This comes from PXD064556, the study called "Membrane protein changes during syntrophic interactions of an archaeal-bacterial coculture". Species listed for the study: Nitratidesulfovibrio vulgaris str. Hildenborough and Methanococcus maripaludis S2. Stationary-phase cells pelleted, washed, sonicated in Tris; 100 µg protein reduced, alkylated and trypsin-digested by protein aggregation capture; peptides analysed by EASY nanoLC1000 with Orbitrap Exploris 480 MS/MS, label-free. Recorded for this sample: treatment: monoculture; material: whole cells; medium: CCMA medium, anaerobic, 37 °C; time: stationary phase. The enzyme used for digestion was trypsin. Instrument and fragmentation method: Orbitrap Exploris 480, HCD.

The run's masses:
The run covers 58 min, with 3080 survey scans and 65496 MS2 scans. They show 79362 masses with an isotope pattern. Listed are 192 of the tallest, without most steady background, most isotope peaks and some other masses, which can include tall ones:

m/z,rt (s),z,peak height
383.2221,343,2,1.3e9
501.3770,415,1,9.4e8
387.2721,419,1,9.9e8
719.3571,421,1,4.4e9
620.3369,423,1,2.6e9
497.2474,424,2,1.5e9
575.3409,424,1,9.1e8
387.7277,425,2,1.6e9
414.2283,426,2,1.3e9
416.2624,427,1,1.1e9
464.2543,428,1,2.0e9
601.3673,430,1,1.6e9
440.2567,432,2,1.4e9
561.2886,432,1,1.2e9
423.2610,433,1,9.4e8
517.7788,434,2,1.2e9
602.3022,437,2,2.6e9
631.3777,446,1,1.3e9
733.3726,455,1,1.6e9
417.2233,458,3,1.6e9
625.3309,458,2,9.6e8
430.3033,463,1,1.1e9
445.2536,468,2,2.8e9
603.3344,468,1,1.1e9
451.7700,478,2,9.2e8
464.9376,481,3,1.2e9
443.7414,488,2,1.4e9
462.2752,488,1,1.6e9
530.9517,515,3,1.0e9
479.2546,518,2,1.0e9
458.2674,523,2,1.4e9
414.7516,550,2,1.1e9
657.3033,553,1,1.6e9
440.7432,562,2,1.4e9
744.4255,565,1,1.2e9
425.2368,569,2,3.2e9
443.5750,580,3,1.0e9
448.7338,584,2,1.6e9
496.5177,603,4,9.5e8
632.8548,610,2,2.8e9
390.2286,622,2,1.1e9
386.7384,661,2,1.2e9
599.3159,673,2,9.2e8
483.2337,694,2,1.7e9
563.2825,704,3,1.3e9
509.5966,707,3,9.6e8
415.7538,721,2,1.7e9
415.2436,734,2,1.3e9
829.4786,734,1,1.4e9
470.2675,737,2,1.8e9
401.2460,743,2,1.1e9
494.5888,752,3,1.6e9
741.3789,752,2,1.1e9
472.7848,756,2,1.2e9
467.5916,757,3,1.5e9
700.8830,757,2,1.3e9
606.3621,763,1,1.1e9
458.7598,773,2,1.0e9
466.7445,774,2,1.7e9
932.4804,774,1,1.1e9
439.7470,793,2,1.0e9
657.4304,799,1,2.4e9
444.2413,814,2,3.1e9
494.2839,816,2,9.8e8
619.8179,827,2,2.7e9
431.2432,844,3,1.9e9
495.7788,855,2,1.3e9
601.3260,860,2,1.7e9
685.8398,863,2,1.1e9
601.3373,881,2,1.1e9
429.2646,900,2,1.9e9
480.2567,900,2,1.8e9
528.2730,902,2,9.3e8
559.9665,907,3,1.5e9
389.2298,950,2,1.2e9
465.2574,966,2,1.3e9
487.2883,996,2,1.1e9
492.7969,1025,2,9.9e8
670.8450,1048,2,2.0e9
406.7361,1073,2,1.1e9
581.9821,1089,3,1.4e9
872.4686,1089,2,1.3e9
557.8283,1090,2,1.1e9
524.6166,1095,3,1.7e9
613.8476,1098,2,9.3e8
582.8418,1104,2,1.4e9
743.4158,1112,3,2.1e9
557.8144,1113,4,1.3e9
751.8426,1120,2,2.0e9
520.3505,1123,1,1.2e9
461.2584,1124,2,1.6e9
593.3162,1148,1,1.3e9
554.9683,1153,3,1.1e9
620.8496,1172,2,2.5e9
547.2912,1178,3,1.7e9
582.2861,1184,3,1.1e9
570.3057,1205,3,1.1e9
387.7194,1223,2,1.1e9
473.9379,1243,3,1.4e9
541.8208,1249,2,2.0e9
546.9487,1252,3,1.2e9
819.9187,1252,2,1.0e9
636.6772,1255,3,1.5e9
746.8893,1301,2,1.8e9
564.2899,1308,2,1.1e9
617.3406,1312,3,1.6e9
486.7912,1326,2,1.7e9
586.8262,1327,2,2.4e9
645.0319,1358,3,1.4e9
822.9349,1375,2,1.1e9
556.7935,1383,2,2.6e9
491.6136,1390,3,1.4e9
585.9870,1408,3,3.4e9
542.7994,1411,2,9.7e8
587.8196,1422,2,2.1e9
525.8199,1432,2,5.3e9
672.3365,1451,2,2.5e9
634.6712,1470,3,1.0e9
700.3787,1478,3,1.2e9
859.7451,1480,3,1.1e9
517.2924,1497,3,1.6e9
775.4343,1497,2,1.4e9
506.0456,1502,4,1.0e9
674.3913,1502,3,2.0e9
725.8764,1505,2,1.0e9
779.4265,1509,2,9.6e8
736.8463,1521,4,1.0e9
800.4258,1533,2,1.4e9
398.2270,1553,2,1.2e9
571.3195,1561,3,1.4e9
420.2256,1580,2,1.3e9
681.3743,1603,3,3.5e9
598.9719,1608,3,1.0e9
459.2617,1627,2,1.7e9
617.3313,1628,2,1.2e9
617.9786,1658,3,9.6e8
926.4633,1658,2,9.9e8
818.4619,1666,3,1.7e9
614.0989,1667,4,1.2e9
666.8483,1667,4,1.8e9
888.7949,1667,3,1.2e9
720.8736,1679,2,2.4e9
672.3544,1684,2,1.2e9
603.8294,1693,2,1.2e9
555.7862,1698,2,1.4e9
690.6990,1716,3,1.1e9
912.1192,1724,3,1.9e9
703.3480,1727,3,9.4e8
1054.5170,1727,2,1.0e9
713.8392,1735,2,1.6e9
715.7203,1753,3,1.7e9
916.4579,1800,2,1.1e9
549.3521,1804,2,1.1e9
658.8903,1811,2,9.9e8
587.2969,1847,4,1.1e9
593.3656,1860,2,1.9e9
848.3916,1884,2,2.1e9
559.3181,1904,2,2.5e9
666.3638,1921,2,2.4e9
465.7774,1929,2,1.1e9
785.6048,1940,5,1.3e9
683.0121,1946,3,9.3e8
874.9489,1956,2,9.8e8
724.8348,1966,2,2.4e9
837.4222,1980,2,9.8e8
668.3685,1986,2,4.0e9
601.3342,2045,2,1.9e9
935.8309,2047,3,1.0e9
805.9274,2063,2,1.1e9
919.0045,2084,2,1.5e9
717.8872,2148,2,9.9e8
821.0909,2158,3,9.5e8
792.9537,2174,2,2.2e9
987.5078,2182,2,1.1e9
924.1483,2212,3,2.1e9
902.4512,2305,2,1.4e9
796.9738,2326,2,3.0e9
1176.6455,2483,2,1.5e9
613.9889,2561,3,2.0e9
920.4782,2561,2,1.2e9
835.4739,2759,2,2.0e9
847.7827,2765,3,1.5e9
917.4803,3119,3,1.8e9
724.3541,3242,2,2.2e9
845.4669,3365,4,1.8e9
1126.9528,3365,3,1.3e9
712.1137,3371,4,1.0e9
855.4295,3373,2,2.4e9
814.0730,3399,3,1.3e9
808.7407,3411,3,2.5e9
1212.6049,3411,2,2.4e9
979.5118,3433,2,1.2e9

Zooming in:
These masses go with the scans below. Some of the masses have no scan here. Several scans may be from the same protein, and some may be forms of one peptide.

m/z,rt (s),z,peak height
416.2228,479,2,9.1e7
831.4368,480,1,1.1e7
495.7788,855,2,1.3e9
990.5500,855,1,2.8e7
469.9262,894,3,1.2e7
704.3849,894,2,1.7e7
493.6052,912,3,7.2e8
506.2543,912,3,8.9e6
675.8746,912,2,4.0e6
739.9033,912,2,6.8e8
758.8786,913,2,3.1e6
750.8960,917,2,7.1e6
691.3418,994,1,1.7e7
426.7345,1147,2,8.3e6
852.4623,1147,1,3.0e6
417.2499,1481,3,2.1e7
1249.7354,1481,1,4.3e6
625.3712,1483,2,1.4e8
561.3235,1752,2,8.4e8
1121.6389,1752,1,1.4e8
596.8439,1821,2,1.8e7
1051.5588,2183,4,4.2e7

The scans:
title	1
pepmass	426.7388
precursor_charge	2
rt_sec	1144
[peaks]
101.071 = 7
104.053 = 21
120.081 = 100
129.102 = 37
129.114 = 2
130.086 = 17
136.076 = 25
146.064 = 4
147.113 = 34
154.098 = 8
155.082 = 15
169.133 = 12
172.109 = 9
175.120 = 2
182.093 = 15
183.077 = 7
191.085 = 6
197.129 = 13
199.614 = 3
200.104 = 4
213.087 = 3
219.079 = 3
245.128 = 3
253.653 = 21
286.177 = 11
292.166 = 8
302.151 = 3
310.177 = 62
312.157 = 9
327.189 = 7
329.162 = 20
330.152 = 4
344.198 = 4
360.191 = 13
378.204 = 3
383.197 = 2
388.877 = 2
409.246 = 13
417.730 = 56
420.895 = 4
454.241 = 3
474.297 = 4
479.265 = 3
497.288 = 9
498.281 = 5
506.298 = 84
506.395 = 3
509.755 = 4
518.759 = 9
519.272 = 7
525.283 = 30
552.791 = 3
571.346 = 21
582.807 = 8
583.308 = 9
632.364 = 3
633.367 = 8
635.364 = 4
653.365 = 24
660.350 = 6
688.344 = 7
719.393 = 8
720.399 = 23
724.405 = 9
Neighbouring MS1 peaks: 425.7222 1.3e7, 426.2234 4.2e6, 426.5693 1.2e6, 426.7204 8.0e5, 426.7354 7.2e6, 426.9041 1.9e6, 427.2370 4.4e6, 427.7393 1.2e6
Likeliest peptide: QAFPVYK (confident)
Labelled peaks:
- y1, 147.113
- y2, 310.177
- y3, 409.246
- y4, 506.298
- y4 2+, 253.653
- y5, 653.365
- y5 2+, 327.189
- y6, 724.405
- b2, 200.104
- y1-H2O, 129.102
- y1-NH3, 130.086
- y2-H2O, 292.166
- b2-H2O, 182.093
- b2-NH3, 183.077
- b3-H2O, 329.162
- b5-H2O, 525.283
- b6-H2O, 688.344
- a1, 101.071
- a2, 172.109
- p-H2O 2+, 417.730
- internal PV-CO, 169.133
- internal PV, 197.129
- internal FP, 245.128
- internal FPV, 344.198
- internal PVY, 360.191
- imm(F), 120.081
- imm(Y), 136.076

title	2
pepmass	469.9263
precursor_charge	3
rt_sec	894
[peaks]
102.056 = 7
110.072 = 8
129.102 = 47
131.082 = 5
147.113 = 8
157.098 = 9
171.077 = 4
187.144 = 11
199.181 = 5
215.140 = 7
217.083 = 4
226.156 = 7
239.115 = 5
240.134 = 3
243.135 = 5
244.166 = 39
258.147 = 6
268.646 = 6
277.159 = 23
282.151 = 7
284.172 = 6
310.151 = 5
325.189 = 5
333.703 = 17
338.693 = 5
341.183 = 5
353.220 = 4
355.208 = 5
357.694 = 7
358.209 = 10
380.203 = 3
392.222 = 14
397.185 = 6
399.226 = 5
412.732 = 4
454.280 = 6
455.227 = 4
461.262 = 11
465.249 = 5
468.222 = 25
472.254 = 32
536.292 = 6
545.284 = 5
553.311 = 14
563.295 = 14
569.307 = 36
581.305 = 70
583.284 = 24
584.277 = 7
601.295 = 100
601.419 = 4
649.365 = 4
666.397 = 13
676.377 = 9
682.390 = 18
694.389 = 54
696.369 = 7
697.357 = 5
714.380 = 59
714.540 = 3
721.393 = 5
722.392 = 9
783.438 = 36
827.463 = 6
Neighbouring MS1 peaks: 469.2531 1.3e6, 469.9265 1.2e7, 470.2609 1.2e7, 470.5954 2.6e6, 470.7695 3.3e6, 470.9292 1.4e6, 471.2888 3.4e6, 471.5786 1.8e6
Likeliest peptide: GTTHALLIENNPK (confident)
Labelled peaks:
- y1, 147.113
- y2, 244.166
- y3, 358.209
- y4, 472.254
- y5, 601.295
- y6, 714.380
- y6 2+, 357.694
- y7, 827.463
- b4, 397.185
- b5, 468.222
- b6, 581.305
- b7, 694.389
- y1-H2O, 129.102
- y2-H2O, 226.156
- y3-NH3, 341.183
- y4-NH3, 455.227
- y5-H2O, 583.284
- y6-H2O, 696.369
- y6-NH3, 697.357
- b6-H2O, 563.295
- b6-H2O 2+, 282.151
- b7-H2O, 676.377
- b7-H2O 2+, 338.693
- a2, 131.082
- a6, 553.311
- a7, 666.397
- internal IE-CO, 215.140
- internal TH, 239.115
- internal IE, 243.135
- internal THA, 310.151
- imm(E), 102.056
- imm(H), 110.072

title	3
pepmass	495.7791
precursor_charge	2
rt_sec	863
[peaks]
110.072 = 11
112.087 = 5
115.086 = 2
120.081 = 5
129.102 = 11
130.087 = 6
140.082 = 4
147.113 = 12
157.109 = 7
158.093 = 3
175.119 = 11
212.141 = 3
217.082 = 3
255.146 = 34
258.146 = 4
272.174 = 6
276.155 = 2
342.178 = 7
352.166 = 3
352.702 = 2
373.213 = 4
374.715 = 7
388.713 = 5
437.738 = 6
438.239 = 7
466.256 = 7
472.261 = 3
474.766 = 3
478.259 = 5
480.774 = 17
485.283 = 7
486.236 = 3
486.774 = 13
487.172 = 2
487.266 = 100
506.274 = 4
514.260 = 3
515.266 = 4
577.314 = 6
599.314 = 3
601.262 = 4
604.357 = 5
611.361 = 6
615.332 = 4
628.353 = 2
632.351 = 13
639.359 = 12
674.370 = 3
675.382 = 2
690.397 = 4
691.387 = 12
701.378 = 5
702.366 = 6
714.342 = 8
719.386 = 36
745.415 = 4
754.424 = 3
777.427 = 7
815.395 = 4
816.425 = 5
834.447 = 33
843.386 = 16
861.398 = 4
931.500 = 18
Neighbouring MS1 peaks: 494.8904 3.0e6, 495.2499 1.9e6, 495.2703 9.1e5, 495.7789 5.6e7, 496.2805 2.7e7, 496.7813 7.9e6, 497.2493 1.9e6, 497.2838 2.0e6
Likeliest peptide: RGSLAFSPR (confident)
Labelled peaks:
- y1, 175.119
- y2, 272.174
- y4, 506.274
- y5, 577.314
- y6, 690.397
- y7, 777.427
- y8, 834.447
- b5, 485.283
- b6, 632.351
- b7, 719.386
- b8, 816.425
- y1-H2O, 157.109
- y1-NH3, 158.093
- y2-NH3, 255.146
- y3-NH3, 342.178
- b6-NH3, 615.332
- b7-H2O, 701.378
- b7-NH3, 702.366
- a6, 604.357
- a7, 691.387
- p-H2O 2+, 486.774
- p-NH3 2+, 487.266
- internal GSL, 258.146
- imm(R-NH3), 112.087
- imm(F), 120.081

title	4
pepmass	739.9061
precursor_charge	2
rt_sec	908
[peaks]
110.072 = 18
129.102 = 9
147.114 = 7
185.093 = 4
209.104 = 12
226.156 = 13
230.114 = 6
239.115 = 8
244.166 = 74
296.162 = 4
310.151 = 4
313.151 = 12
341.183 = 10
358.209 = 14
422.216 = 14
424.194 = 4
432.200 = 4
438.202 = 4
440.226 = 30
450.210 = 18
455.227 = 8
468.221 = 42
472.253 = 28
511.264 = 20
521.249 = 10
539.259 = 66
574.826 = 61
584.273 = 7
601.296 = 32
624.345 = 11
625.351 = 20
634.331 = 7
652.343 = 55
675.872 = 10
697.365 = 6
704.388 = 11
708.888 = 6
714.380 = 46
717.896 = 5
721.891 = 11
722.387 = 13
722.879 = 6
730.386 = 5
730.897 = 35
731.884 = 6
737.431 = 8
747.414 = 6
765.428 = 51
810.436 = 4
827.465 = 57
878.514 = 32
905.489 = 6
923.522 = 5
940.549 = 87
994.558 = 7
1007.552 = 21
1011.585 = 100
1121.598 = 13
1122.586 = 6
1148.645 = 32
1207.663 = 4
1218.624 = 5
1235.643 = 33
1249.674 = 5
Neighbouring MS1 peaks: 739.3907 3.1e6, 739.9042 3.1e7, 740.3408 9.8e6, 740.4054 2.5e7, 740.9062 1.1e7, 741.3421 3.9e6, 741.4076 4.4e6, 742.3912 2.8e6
Compared with scan 2, the neutral mass is about 71.04 Da heavier. Recurring here: scan 2's y1, y2, y3, y4, y5, y6 and y7. Moved by the same mass: that scan's b4 to 468.221 (b5 here), b5 to 539.259 (b6 here), b6 to 652.343 (b7 here), b7 to 765.428 (b8 here).
Likeliest peptide: AGTTHALLIENNPK (confident)
Labelled peaks:
- y1, 147.114
- y2, 244.166
- y3, 358.209
- y4, 472.253
- y5, 601.296
- y6, 714.380
- y7, 827.465
- y8, 940.549
- y9, 1011.585
- y10, 1148.645
- y10 2+, 574.826
- y11 2+, 625.351
- y12 2+, 675.872
- y13 2+, 704.388
- b3, 230.114
- b5, 468.221
- b6, 539.259
- b7, 652.343
- b8, 765.428
- b9, 878.514
- b10, 1007.552
- b11, 1121.598
- b12, 1235.643
- y1-H2O, 129.102
- y2-H2O, 226.156
- y3-NH3, 341.183
- y4-NH3, 455.227
- y5-NH3, 584.273
- y7-NH3, 810.436
- y8-NH3, 923.522
- y9-NH3, 994.558
- b4-H2O, 313.151
- b5-H2O, 450.210
- b6-H2O, 521.249
- b7-H2O, 634.331
- b8-H2O, 747.414
- b12-NH3, 1218.624
- a5, 440.226
- a6, 511.264
- a7, 624.345
- a8, 737.431
- p-H2O 2+, 730.897
- internal HA, 209.104
- internal TH, 239.115
- internal THA, 310.151
- imm(H), 110.072

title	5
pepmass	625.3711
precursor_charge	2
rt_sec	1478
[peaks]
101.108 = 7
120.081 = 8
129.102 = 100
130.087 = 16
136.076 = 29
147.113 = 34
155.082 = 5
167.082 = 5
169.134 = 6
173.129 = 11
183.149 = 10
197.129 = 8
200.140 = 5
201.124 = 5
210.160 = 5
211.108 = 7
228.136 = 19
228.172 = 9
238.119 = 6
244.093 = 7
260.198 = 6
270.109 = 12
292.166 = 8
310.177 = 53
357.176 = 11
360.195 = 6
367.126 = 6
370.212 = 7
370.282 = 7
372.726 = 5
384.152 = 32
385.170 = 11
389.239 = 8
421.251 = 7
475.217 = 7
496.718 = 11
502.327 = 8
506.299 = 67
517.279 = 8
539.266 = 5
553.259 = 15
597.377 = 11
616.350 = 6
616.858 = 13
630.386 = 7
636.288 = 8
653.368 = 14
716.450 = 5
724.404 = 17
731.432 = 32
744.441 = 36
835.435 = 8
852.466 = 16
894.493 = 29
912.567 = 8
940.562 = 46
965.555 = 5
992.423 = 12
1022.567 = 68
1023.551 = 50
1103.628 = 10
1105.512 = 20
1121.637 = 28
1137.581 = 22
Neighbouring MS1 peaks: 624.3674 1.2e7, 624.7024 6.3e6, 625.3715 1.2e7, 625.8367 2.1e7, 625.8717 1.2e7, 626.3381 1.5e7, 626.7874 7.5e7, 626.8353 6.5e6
Against scan 1, this peptide measures about 397.26 Da heavier. The peaks in common include scan 1's y1, y2, y4, y5 and y6. Moved by the same mass: that scan's b2 to 597.377 (b6 here).
Likeliest peptide: KVGLQAFPVYK (confident)
Labelled peaks:
- y1, 147.113
- y2, 310.177
- y4, 506.299
- y5, 653.368
- y6, 724.404
- y7, 852.466
- y8, 965.555
- y9, 1022.567
- y10, 1121.637
- b2, 228.172
- b6, 597.377
- b7, 744.441
- b7 2+, 372.726
- b8 2+, 421.251
- b9, 940.562
- b10, 1103.628
- y1-H2O, 129.102
- y1-NH3, 130.087
- y2-H2O, 292.166
- y7-NH3, 835.435
- b2-H2O, 210.160
- a1, 101.108
- a7, 716.450
- a9, 912.567
- p-NH3 2+, 616.858
- internal PV-CO, 169.134
- internal PV, 197.129
- internal PVY, 360.195
- internal GLQA, 370.212
- imm(F), 120.081
- imm(Y), 136.076
Looks chimeric with: INEYTQIELK (2+), giving b2 228.136, y2 260.198, b3 357.176, y3 389.239, y4 502.327, y5 630.386, y6 731.432, y7 894.493, y9 1137.581

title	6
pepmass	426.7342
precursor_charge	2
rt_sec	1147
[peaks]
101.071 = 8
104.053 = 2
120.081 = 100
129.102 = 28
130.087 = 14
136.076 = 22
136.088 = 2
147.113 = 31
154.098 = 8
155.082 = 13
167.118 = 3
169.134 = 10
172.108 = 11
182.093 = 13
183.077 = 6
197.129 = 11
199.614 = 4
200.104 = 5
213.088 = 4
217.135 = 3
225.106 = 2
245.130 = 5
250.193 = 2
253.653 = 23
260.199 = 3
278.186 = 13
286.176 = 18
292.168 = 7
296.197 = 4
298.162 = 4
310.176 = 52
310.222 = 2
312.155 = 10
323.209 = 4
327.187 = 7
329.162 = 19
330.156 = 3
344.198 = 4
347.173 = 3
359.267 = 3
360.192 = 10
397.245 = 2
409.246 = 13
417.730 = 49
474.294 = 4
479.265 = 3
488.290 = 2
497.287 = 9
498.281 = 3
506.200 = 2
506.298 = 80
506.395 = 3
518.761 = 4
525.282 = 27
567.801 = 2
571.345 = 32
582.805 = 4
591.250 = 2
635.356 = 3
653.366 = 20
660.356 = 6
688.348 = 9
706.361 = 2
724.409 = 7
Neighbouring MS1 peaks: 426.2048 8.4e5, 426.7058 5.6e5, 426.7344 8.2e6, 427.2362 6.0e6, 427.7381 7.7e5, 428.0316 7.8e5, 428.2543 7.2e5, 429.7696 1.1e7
The same precursor as scan 1 and at about the same time. Shared peaks include that scan's y1, y2, y3, y4, y4 2+, y5, y5 2+ and y6.
Likeliest peptide: QAFPVYK (confident)
Labelled peaks:
- y1, 147.113
- y2, 310.176
- y3, 409.246
- y4, 506.298
- y4 2+, 253.653
- y5, 653.366
- y5 2+, 327.187
- y6, 724.409
- b2, 200.104
- b3, 347.173
- b6, 706.361
- y1-H2O, 129.102
- y1-NH3, 130.087
- y2-H2O, 292.168
- y4-H2O, 488.290
- b2-H2O, 182.093
- b2-NH3, 183.077
- b3-H2O, 329.162
- b5-H2O, 525.282
- b6-H2O, 688.348
- a1, 101.071
- a2, 172.108
- p-H2O 2+, 417.730
- internal PV-CO, 169.134
- internal PV, 197.129
- internal FP-CO, 217.135
- internal FP, 245.130
- internal FPV, 344.198
- internal PVY, 360.192
- imm(F), 120.081
- imm(Y), 136.076

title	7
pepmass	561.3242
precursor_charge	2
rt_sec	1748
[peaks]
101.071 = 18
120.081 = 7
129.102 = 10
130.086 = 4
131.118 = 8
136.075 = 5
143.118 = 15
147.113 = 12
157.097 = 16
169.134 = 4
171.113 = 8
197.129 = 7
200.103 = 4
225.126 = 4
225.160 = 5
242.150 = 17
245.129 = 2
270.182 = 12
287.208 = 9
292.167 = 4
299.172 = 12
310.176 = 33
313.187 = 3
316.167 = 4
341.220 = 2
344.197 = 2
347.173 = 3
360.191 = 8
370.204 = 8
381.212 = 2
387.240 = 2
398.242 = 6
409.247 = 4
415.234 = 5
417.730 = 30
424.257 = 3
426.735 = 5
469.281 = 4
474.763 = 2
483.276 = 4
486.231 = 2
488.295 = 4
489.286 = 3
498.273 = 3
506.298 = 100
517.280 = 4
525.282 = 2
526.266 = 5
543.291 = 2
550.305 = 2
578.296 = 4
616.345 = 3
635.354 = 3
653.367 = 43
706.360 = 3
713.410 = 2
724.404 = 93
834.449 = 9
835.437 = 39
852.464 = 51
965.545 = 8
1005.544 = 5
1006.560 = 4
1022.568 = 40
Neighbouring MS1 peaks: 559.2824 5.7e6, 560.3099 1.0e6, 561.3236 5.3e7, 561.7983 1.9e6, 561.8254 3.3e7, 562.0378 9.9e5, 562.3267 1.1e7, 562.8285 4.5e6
Relative to scan 5, the neutral mass is about 128.09 Da lighter. The peaks in common include scan 5's y1, y2, y4, y5, y6, y7, y8 and y9. Shifted by that mass: scan 5's b6 to 469.281 (b5 here), b7 to 616.345 (b6 here).
Likeliest peptide: VGLQAFPVYK (confident)
Labelled peaks:
- y1, 147.113
- y2, 310.176
- y3, 409.247
- y4, 506.298
- y5, 653.367
- y6, 724.404
- y7, 852.464
- y7 2+, 426.735
- y8, 965.545
- y8 2+, 483.276
- y9, 1022.568
- b2, 157.097
- b3, 270.182
- b4, 398.242
- b5, 469.281
- b6, 616.345
- y1-NH3, 130.086
- y2-H2O, 292.167
- y7-NH3, 835.437
- y8-NH3 2+, 474.763
- y9-NH3, 1005.544
- b4-NH3, 381.212
- a2, 129.102
- internal GL-CO, 143.118
- internal PV-CO, 169.134
- internal GL, 171.113
- internal PV, 197.129
- internal QA, 200.103
- internal LQ, 242.150
- internal FP, 245.129
- internal GLQ, 299.172
- internal LQA, 313.187
- internal AFP, 316.167
- internal FPV, 344.197
- internal QAF, 347.173
- internal PVY, 360.191
- internal AFPV, 415.234
- imm(Q), 101.071
- imm(F), 120.081
- imm(Y), 136.075

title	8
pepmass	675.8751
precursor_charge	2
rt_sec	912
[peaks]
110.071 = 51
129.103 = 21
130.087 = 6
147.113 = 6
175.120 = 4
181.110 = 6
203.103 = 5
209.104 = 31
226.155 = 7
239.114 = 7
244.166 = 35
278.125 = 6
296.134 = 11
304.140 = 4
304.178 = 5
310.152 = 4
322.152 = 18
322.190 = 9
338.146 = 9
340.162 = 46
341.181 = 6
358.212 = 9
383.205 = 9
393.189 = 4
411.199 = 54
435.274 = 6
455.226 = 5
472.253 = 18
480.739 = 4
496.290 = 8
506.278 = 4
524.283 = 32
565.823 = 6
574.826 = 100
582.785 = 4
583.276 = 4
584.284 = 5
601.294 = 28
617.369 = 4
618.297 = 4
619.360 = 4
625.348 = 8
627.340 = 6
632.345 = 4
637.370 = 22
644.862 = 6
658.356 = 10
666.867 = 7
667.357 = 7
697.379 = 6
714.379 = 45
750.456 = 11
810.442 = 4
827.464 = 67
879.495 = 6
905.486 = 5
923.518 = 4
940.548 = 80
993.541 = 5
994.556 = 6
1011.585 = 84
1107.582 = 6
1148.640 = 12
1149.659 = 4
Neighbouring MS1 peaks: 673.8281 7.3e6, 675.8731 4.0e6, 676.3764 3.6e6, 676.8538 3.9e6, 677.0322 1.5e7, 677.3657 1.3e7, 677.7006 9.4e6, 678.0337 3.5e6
Compared with scan 2, the neutral mass is about 57.02 Da lighter. Recurring here: scan 2's y1, y2, y3, y4, y5, y6 and y7. Shifted by that mass: that scan's b4 to 340.162 (b3 here), b5 to 411.199 (b4 here), b6 to 524.283 (b5 here), b7 to 637.370 (b6 here).
Likeliest peptide: TTHALLIENNPK (confident)
Labelled peaks:
- y1, 147.113
- y2, 244.166
- y3, 358.212
- y4, 472.253
- y5, 601.294
- y6, 714.379
- y7, 827.464
- y8, 940.548
- y9, 1011.585
- y10, 1148.640
- y10 2+, 574.826
- y11 2+, 625.348
- b2, 203.103
- b3, 340.162
- b4, 411.199
- b5, 524.283
- b6, 637.370
- b7, 750.456
- b8, 879.495
- b9, 993.541
- b10, 1107.582
- y1-H2O, 129.103
- y1-NH3, 130.087
- y2-H2O, 226.155
- y3-NH3, 341.181
- y4-NH3, 455.226
- y7-NH3, 810.442
- y8-NH3, 923.518
- y9-NH3, 994.556
- y10-H2O 2+, 565.823
- b3-H2O, 322.152
- b4-H2O, 393.189
- b5-H2O, 506.278
- b6-H2O, 619.360
- a4, 383.205
- a5, 496.290
- p-H2O 2+, 666.867
- p-NH3 2+, 667.357
- internal HA-CO, 181.110
- internal HA, 209.104
- internal TH, 239.114
- internal THA, 310.152
- internal HAL, 322.190
- internal HALL, 435.274
- imm(H), 110.071

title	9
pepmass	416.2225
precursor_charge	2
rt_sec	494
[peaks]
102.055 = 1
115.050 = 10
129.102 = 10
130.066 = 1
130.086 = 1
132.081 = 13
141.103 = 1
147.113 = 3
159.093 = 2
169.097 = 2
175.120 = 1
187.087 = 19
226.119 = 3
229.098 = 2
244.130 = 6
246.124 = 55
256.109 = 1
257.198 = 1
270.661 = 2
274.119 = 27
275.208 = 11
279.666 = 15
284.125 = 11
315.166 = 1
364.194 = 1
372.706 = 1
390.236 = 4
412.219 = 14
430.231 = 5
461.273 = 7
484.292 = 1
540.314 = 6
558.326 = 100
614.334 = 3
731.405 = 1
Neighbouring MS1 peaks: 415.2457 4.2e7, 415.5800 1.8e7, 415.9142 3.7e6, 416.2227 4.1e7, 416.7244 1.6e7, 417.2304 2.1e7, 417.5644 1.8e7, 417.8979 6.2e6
Likeliest peptide: SWPADKK (confident)
Labelled peaks:
- y1, 147.113
- y2, 275.208
- y3, 390.236
- y4, 461.273
- y5, 558.326
- y5 2+, 279.666
- y6 2+, 372.706
- b2, 274.119
- y1-H2O, 129.102
- y1-NH3, 130.086
- y2-H2O, 257.198
- y5-H2O, 540.314
- y5-H2O 2+, 270.661
- y6-NH3 2+, 364.194
- b2-H2O, 256.109
- a2, 246.124
- internal PA-CO, 141.103
- internal PA, 169.097
- internal DK, 244.130
- internal PAD, 284.125
- internal ADK, 315.166
- internal PADK, 412.219
- imm(W), 159.093

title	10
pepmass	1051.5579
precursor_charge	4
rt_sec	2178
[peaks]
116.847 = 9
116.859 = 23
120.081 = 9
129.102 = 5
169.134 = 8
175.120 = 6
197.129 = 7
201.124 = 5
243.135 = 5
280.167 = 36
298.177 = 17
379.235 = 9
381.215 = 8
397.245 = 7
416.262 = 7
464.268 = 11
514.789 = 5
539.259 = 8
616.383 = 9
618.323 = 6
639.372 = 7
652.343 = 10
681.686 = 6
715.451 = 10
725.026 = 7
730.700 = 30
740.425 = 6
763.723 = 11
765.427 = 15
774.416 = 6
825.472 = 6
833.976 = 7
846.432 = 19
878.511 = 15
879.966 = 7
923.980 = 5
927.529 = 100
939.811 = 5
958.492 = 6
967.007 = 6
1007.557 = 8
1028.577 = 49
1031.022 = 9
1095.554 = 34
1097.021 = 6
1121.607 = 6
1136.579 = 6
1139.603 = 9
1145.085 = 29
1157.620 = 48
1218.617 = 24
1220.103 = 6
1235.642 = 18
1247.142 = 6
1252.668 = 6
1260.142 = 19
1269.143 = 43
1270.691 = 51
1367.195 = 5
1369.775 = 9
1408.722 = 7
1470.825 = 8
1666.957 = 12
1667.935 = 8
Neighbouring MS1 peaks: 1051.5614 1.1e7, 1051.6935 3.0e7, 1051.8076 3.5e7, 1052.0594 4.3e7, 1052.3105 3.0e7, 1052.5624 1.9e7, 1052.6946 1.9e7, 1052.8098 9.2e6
Compared with scan 4, this peptide measures about 2724.40 Da heavier. Recurring here: scan 4's b6, b7, b8, b9, b10, b11 and b12.
Likeliest peptide: AGTTHALLIENNPKSPNSSQEVFTPVTVLETPDVTVAGIR (confident)
Labelled peaks:
- y1, 175.120
- y4, 416.262
- y6, 616.383
- y7, 715.451
- y9, 927.529
- y9 2+, 464.268
- y10, 1028.577
- y10 2+, 514.789
- y11, 1157.620
- y12, 1270.691
- y13, 1369.775
- y14, 1470.825
- y16, 1666.957
- y16 2+, 833.976
- b6, 539.259
- b7, 652.343
- b8, 765.427
- b9, 878.511
- b10, 1007.557
- b11, 1121.607
- b12, 1235.642
- b12 2+, 618.323
- b15 2+, 774.416
- b17 2+, 879.966
- b19 2+, 967.007
- b20 2+, 1031.022
- b21 2+, 1095.554
- b21 3+, 730.700
- b22 2+, 1145.085
- b22 3+, 763.723
- b23 2+, 1218.617
- b24 2+, 1269.143
- b24 3+, 846.432
- b26 2+, 1367.195
- y11-H2O, 1139.603
- y16-NH3 2+, 825.472
- b19-NH3 2+, 958.492
- b22-NH3 2+, 1136.579
- b24-H2O 2+, 1260.142
- b27-H2O 2+, 1408.722
- internal PV-CO, 169.134
- internal PV, 197.129
- internal VT, 201.124
- internal IE, 243.135
- internal TPV-H2O, 280.167
- internal TPV, 298.177
- internal PVTV, 397.245
- internal PVTVLE, 639.372
- imm(F), 120.081

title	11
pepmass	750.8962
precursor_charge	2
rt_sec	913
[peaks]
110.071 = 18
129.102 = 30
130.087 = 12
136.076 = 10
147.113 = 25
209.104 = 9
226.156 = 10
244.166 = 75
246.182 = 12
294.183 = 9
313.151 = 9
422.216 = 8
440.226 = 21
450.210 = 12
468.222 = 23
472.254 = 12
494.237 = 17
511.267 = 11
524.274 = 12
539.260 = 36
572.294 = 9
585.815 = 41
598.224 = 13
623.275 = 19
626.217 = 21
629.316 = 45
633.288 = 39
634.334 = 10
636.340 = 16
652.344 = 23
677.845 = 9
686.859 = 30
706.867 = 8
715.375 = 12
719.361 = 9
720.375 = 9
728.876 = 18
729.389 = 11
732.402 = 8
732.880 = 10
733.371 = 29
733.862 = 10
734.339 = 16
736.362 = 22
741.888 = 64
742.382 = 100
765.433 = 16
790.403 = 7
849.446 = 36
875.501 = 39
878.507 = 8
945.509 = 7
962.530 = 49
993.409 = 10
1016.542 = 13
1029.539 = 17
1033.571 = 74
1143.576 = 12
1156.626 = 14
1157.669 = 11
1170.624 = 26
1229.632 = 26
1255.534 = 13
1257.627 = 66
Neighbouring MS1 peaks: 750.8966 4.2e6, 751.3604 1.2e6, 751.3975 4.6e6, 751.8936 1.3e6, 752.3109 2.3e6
Against scan 4, the neutral mass is about 21.98 Da heavier. Shared peaks include that scan's b5, b6, b7, b8, b9, y1, y2 and y4. Shifted by that mass: scan 4's b10 to 1029.539, b11 to 1143.576, b12 to 1257.627, y5 to 623.275, y6 to 736.362.
Likeliest peptide: AGTTHALLIENNPK and a sodium ion in place of a proton (+21.982 Da), position not fixed by the fragments (probable)
Labelled peaks:
- y1, 147.113
- y2, 244.166
- y4, 472.254
- y5, 623.275
- y6, 736.362
- y7, 849.446
- y8, 962.530
- y9, 1033.571
- y10, 1170.624
- y10 2+, 585.815
- y11 2+, 636.340
- y12 2+, 686.859
- y13 2+, 715.375
- b5, 468.222
- b6, 539.260
- b7, 652.344
- b8, 765.433
- b9, 878.507
- b10, 1029.539
- b11, 1143.576
- b11 2+, 572.294
- b12, 1257.627
- b12 2+, 629.316
- b13 2+, 677.845
- y1-H2O, 129.102
- y1-NH3, 130.087
- y2-H2O, 226.156
- y8-NH3, 945.509
- y9-NH3, 1016.542
- y13-NH3 2+, 706.867
- b4-H2O, 313.151
- b5-H2O, 450.210
- b7-H2O, 634.334
- a5, 440.226
- a6, 511.267
- a12, 1229.632
- p-H2O 2+, 741.888
- p-NH3 2+, 742.382
- internal HA, 209.104
- imm(H), 110.071

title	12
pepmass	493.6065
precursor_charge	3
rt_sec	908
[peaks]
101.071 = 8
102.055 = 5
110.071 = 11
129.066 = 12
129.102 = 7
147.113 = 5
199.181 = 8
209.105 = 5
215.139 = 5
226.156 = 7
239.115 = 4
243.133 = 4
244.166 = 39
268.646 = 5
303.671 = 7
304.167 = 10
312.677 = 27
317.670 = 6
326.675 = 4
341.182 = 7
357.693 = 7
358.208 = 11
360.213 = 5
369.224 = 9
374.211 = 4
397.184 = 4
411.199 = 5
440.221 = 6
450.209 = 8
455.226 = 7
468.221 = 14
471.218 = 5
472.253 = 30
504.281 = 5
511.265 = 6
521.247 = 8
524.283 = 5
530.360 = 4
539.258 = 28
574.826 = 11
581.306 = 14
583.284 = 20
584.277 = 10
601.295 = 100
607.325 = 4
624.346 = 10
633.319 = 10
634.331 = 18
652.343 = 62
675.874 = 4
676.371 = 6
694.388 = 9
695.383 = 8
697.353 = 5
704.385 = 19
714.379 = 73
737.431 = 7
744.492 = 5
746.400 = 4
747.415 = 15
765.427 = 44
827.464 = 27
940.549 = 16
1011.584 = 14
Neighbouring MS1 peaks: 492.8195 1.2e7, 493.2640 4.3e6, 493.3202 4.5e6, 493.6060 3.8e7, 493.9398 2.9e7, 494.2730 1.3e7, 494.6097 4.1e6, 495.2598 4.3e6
Same neutral mass as scan 4, in a different charge state and at about the same time. The peaks in common include scan 4's y5, y6, y7, y8, y9, y10 2+, y12 2+ and y13 2+.
Likeliest peptide: AGTTHALLIENNPK (confident)
Labelled peaks:
- y1, 147.113
- y2, 244.166
- y3, 358.208
- y4, 472.253
- y5, 601.295
- y6, 714.379
- y6 2+, 357.693
- y7, 827.464
- y8, 940.549
- y9, 1011.584
- y10 2+, 574.826
- y12 2+, 675.874
- y13 2+, 704.385
- b2, 129.066
- b5, 468.221
- b6, 539.258
- b7, 652.343
- b7 2+, 326.675
- b8, 765.427
- b10 2+, 504.281
- y1-H2O, 129.102
- y2-H2O, 226.156
- y3-NH3, 341.182
- y4-NH3, 455.226
- y5-H2O, 583.284
- y6-NH3, 697.353
- y13-H2O 2+, 695.383
- b5-H2O, 450.209
- b6-H2O, 521.247
- b7-H2O, 634.331
- b7-H2O 2+, 317.670
- b8-H2O, 747.415
- b8-H2O 2+, 374.211
- a2, 101.071
- a6, 511.265
- a7, 624.346
- a8, 737.431
- internal HA, 209.105
- internal IE-CO, 215.139
- internal TH, 239.115
- internal IE, 243.133
- internal GTTH, 397.184
- internal TTHA, 411.199
- internal IENN, 471.218
- imm(E), 102.055
- imm(H), 110.071
- y12 2+ isotope, 676.371

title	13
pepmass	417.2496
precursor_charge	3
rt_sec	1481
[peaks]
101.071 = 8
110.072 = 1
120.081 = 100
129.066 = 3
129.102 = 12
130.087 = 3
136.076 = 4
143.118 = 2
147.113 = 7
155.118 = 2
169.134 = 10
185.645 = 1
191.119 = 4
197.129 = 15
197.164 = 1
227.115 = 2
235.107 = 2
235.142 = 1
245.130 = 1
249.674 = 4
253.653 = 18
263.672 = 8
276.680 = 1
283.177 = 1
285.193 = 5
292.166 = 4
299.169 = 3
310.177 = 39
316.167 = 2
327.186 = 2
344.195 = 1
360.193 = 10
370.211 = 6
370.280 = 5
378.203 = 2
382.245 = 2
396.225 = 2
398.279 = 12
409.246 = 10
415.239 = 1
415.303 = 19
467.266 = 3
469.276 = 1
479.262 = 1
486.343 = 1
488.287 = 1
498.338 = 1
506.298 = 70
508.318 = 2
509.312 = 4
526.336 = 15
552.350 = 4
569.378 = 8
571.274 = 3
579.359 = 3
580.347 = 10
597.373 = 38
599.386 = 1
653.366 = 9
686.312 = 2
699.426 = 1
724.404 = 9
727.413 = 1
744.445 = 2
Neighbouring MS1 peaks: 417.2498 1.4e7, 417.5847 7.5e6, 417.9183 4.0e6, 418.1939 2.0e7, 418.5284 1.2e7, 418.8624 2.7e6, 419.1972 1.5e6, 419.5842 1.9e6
The same neutral mass as scan 5, at another charge and at about the same time. The peaks in common include that scan's b6, b7, y1, y2, y4, y5 and y6.
Likeliest peptide: KVGLQAFPVYK (confident)
Labelled peaks:
- y1, 147.113
- y2, 310.177
- y3, 409.246
- y4, 506.298
- y4 2+, 253.653
- y5, 653.366
- y5 2+, 327.186
- y6, 724.404
- b3, 285.193
- b4, 398.279
- b5, 526.336
- b5 2+, 263.672
- b6, 597.373
- b7, 744.445
- y1-H2O, 129.102
- y1-NH3, 130.087
- y2-H2O, 292.166
- y4-H2O, 488.287
- b5-NH3, 509.312
- b6-H2O, 579.359
- b6-NH3, 580.347
- b7-NH3, 727.413
- a4, 370.280
- a5, 498.338
- a6, 569.378
- internal PV-CO, 169.134
- internal PV, 197.129
- internal FP, 245.130
- internal AFP, 316.167
- internal FPV, 344.195
- internal PVY, 360.193
- internal GLQA, 370.211
- imm(Q), 101.071
- imm(F), 120.081
- imm(Y), 136.076

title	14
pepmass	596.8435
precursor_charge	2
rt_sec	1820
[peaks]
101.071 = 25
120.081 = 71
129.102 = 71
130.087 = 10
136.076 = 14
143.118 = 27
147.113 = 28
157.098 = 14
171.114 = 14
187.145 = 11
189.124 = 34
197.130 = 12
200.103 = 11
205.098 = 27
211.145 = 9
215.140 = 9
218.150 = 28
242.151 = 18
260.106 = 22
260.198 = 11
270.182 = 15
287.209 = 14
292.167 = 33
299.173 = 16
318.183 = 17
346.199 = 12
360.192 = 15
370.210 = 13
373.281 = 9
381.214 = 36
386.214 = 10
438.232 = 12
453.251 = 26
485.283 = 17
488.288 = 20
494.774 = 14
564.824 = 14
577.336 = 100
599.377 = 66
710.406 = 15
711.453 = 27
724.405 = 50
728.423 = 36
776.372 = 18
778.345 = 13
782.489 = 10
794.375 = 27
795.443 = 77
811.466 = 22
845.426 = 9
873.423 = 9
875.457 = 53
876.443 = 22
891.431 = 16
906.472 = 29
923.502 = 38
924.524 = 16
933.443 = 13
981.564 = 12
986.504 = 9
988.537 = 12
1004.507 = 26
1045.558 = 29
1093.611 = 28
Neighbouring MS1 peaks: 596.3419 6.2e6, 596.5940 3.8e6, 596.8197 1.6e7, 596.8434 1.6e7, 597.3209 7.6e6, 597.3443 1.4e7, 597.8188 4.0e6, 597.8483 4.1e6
Compared with scan 7, this peptide measures about 71.04 Da heavier. Shared peaks include scan 7's b2 and b3. Moved by the same mass: scan 7's y1 to 218.150 (y2 here), y2 to 381.214 (y3 here), y4 to 577.336 (y5 here), y5 to 724.405 (y6 here), y6 to 795.443 (y7 here).
Likeliest peptide: VGLQAFPVYKA (confident)
Labelled peaks:
- y2, 218.150
- y3, 381.214
- y5, 577.336
- y6, 724.405
- y7, 795.443
- y8, 923.502
- y10, 1093.611
- b2, 157.098
- b3, 270.182
- y8-NH3, 906.472
- a2, 129.102
- internal GLQ, 299.173
- internal PVY, 360.192
- internal GLQA, 370.210
- internal PVYK, 488.288
- imm(Q), 101.071
- imm(F), 120.081
- imm(Y), 136.076

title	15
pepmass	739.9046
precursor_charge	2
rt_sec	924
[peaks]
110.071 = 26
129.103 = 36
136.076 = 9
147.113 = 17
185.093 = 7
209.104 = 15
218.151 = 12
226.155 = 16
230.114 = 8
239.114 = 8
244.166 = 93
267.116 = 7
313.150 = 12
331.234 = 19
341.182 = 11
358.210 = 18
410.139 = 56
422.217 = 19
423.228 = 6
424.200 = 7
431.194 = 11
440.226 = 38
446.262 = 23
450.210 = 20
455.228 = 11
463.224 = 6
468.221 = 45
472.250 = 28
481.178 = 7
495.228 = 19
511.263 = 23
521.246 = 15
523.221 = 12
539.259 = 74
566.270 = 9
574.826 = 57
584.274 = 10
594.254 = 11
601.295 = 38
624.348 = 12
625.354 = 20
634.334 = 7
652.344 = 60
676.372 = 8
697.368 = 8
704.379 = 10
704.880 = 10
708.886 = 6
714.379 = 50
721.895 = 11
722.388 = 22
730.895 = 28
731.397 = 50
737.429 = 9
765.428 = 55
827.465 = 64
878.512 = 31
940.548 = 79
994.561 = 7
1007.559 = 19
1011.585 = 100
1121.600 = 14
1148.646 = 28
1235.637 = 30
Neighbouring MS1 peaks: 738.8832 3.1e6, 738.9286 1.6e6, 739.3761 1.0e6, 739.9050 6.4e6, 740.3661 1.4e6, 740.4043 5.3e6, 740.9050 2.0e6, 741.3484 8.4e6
The same precursor as scan 4 and at about the same time. The peaks in common include scan 4's y6, y7, y8, y9, y10, y10 2+, y11 2+ and y13 2+.
Likeliest peptide: AGTTHALLIENNPK (confident)
Labelled peaks:
- y1, 147.113
- y2, 244.166
- y3, 358.210
- y4, 472.250
- y5, 601.295
- y6, 714.379
- y7, 827.465
- y8, 940.548
- y9, 1011.585
- y10, 1148.646
- y10 2+, 574.826
- y11 2+, 625.354
- y13 2+, 704.379
- b3, 230.114
- b5, 468.221
- b6, 539.259
- b7, 652.344
- b8, 765.428
- b9, 878.512
- b10, 1007.559
- b11, 1121.600
- b12, 1235.637
- y1-H2O, 129.103
- y2-H2O, 226.155
- y3-NH3, 341.182
- y4-NH3, 455.228
- y5-NH3, 584.274
- y9-NH3, 994.561
- b4-H2O, 313.150
- b5-H2O, 450.210
- b6-H2O, 521.246
- b7-H2O, 634.334
- a5, 440.226
- a6, 511.263
- a7, 624.348
- a8, 737.429
- p-H2O 2+, 730.895
- p-NH3 2+, 731.397
- internal HA, 209.104
- internal TH, 239.114
- imm(H), 110.071
- y13 2+ isotope, 704.880

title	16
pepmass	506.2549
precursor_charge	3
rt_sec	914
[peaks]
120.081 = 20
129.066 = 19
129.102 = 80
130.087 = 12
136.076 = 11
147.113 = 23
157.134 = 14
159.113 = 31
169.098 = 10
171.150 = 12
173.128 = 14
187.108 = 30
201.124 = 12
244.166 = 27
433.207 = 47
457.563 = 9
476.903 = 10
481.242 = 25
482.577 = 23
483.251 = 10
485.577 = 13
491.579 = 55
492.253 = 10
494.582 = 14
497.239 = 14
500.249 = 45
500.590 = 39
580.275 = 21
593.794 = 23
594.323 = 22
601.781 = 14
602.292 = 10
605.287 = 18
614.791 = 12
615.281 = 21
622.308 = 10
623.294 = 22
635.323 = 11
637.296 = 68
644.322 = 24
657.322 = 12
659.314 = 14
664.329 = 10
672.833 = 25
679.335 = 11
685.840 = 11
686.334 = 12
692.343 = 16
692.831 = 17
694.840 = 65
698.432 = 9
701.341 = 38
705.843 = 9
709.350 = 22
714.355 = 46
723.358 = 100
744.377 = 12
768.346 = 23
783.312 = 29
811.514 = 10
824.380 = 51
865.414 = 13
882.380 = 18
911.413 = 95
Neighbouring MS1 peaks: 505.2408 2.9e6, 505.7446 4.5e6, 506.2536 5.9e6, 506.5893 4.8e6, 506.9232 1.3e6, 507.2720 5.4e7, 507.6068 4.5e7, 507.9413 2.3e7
Against scan 12, this peptide measures about 37.95 Da heavier. Shared peaks include scan 12's b2, y1 and y2. Moved by the same mass, divided by the ion's charge: scan 12's y7 to 865.414, y10 2+ to 593.794, y12 2+ to 694.840, y13 2+ to 723.358.
Likeliest peptide: AGTTHALLIENNPK and a calcium ion in place of two protons (+37.947 Da), position not fixed by the fragments (probable)
Labelled peaks:
- y1, 147.113
- y2, 244.166
- y7, 865.414
- y7 2+, 433.207
- y10 2+, 593.794
- y11 2+, 644.322
- y12 2+, 694.840
- y13 2+, 723.358
- y13 3+, 482.577
- b2, 129.066
- b11 2+, 580.275
- b12 2+, 637.296
- y1-H2O, 129.102
- y1-NH3, 130.087
- y8-NH3 2+, 481.242
- y11-H2O 2+, 635.323
- y12-H2O 2+, 685.840
- y12-NH3 2+, 686.334
- y13-H2O 2+, 714.355
- p-H2O 3+, 500.249

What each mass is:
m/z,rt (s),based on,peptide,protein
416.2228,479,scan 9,SWPADKK,rpl3
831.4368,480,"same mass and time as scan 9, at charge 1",SWPADKK,rpl3
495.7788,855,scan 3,RGSLAFSPR,rpl3
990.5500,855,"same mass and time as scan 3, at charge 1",RGSLAFSPR,rpl3
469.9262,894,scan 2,GTTHALLIENNPK,rpl3
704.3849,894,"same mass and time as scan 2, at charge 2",GTTHALLIENNPK,rpl3
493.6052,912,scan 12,AGTTHALLIENNPK,rpl3
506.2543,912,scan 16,"AGTTHALLIENNPK, carrying a calcium ion in place of two protons (+37.947 Da) at an undetermined site",rpl3
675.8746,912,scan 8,TTHALLIENNPK,rpl3
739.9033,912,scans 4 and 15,AGTTHALLIENNPK,rpl3
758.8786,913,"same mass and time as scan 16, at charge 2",AGTTHALLIENNPK with a calcium ion in place of two protons (+37.947 Da); the site is not settled,rpl3
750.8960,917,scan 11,"AGTTHALLIENNPK plus a sodium ion in place of a proton (+21.982 Da), site not determined",rpl3
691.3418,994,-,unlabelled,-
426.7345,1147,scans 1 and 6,QAFPVYK,rpl3
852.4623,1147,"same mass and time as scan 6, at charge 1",QAFPVYK,rpl3
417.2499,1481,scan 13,KVGLQAFPVYK,rpl3
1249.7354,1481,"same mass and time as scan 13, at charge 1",KVGLQAFPVYK,rpl3
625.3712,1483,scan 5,KVGLQAFPVYK,rpl3
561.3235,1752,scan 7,VGLQAFPVYK,rpl3
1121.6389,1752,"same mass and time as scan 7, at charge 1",VGLQAFPVYK,rpl3
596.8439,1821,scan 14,VGLQAFPVYKA,rpl3
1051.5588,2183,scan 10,AGTTHALLIENNPKSPNSSQEVFTPVTVLETPDVTVAGIR,rpl3

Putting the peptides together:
- Scans 1, 2, 3, 4, 5, 6, 7, 8, 9, 10, 11, 12, 13, 14, 15 and 16: 10 peptides of Large ribosomal subunit protein uL3 (rpl3, Q6LX10). These scans cover residues 10-18 and 30-86 of its 334 residues.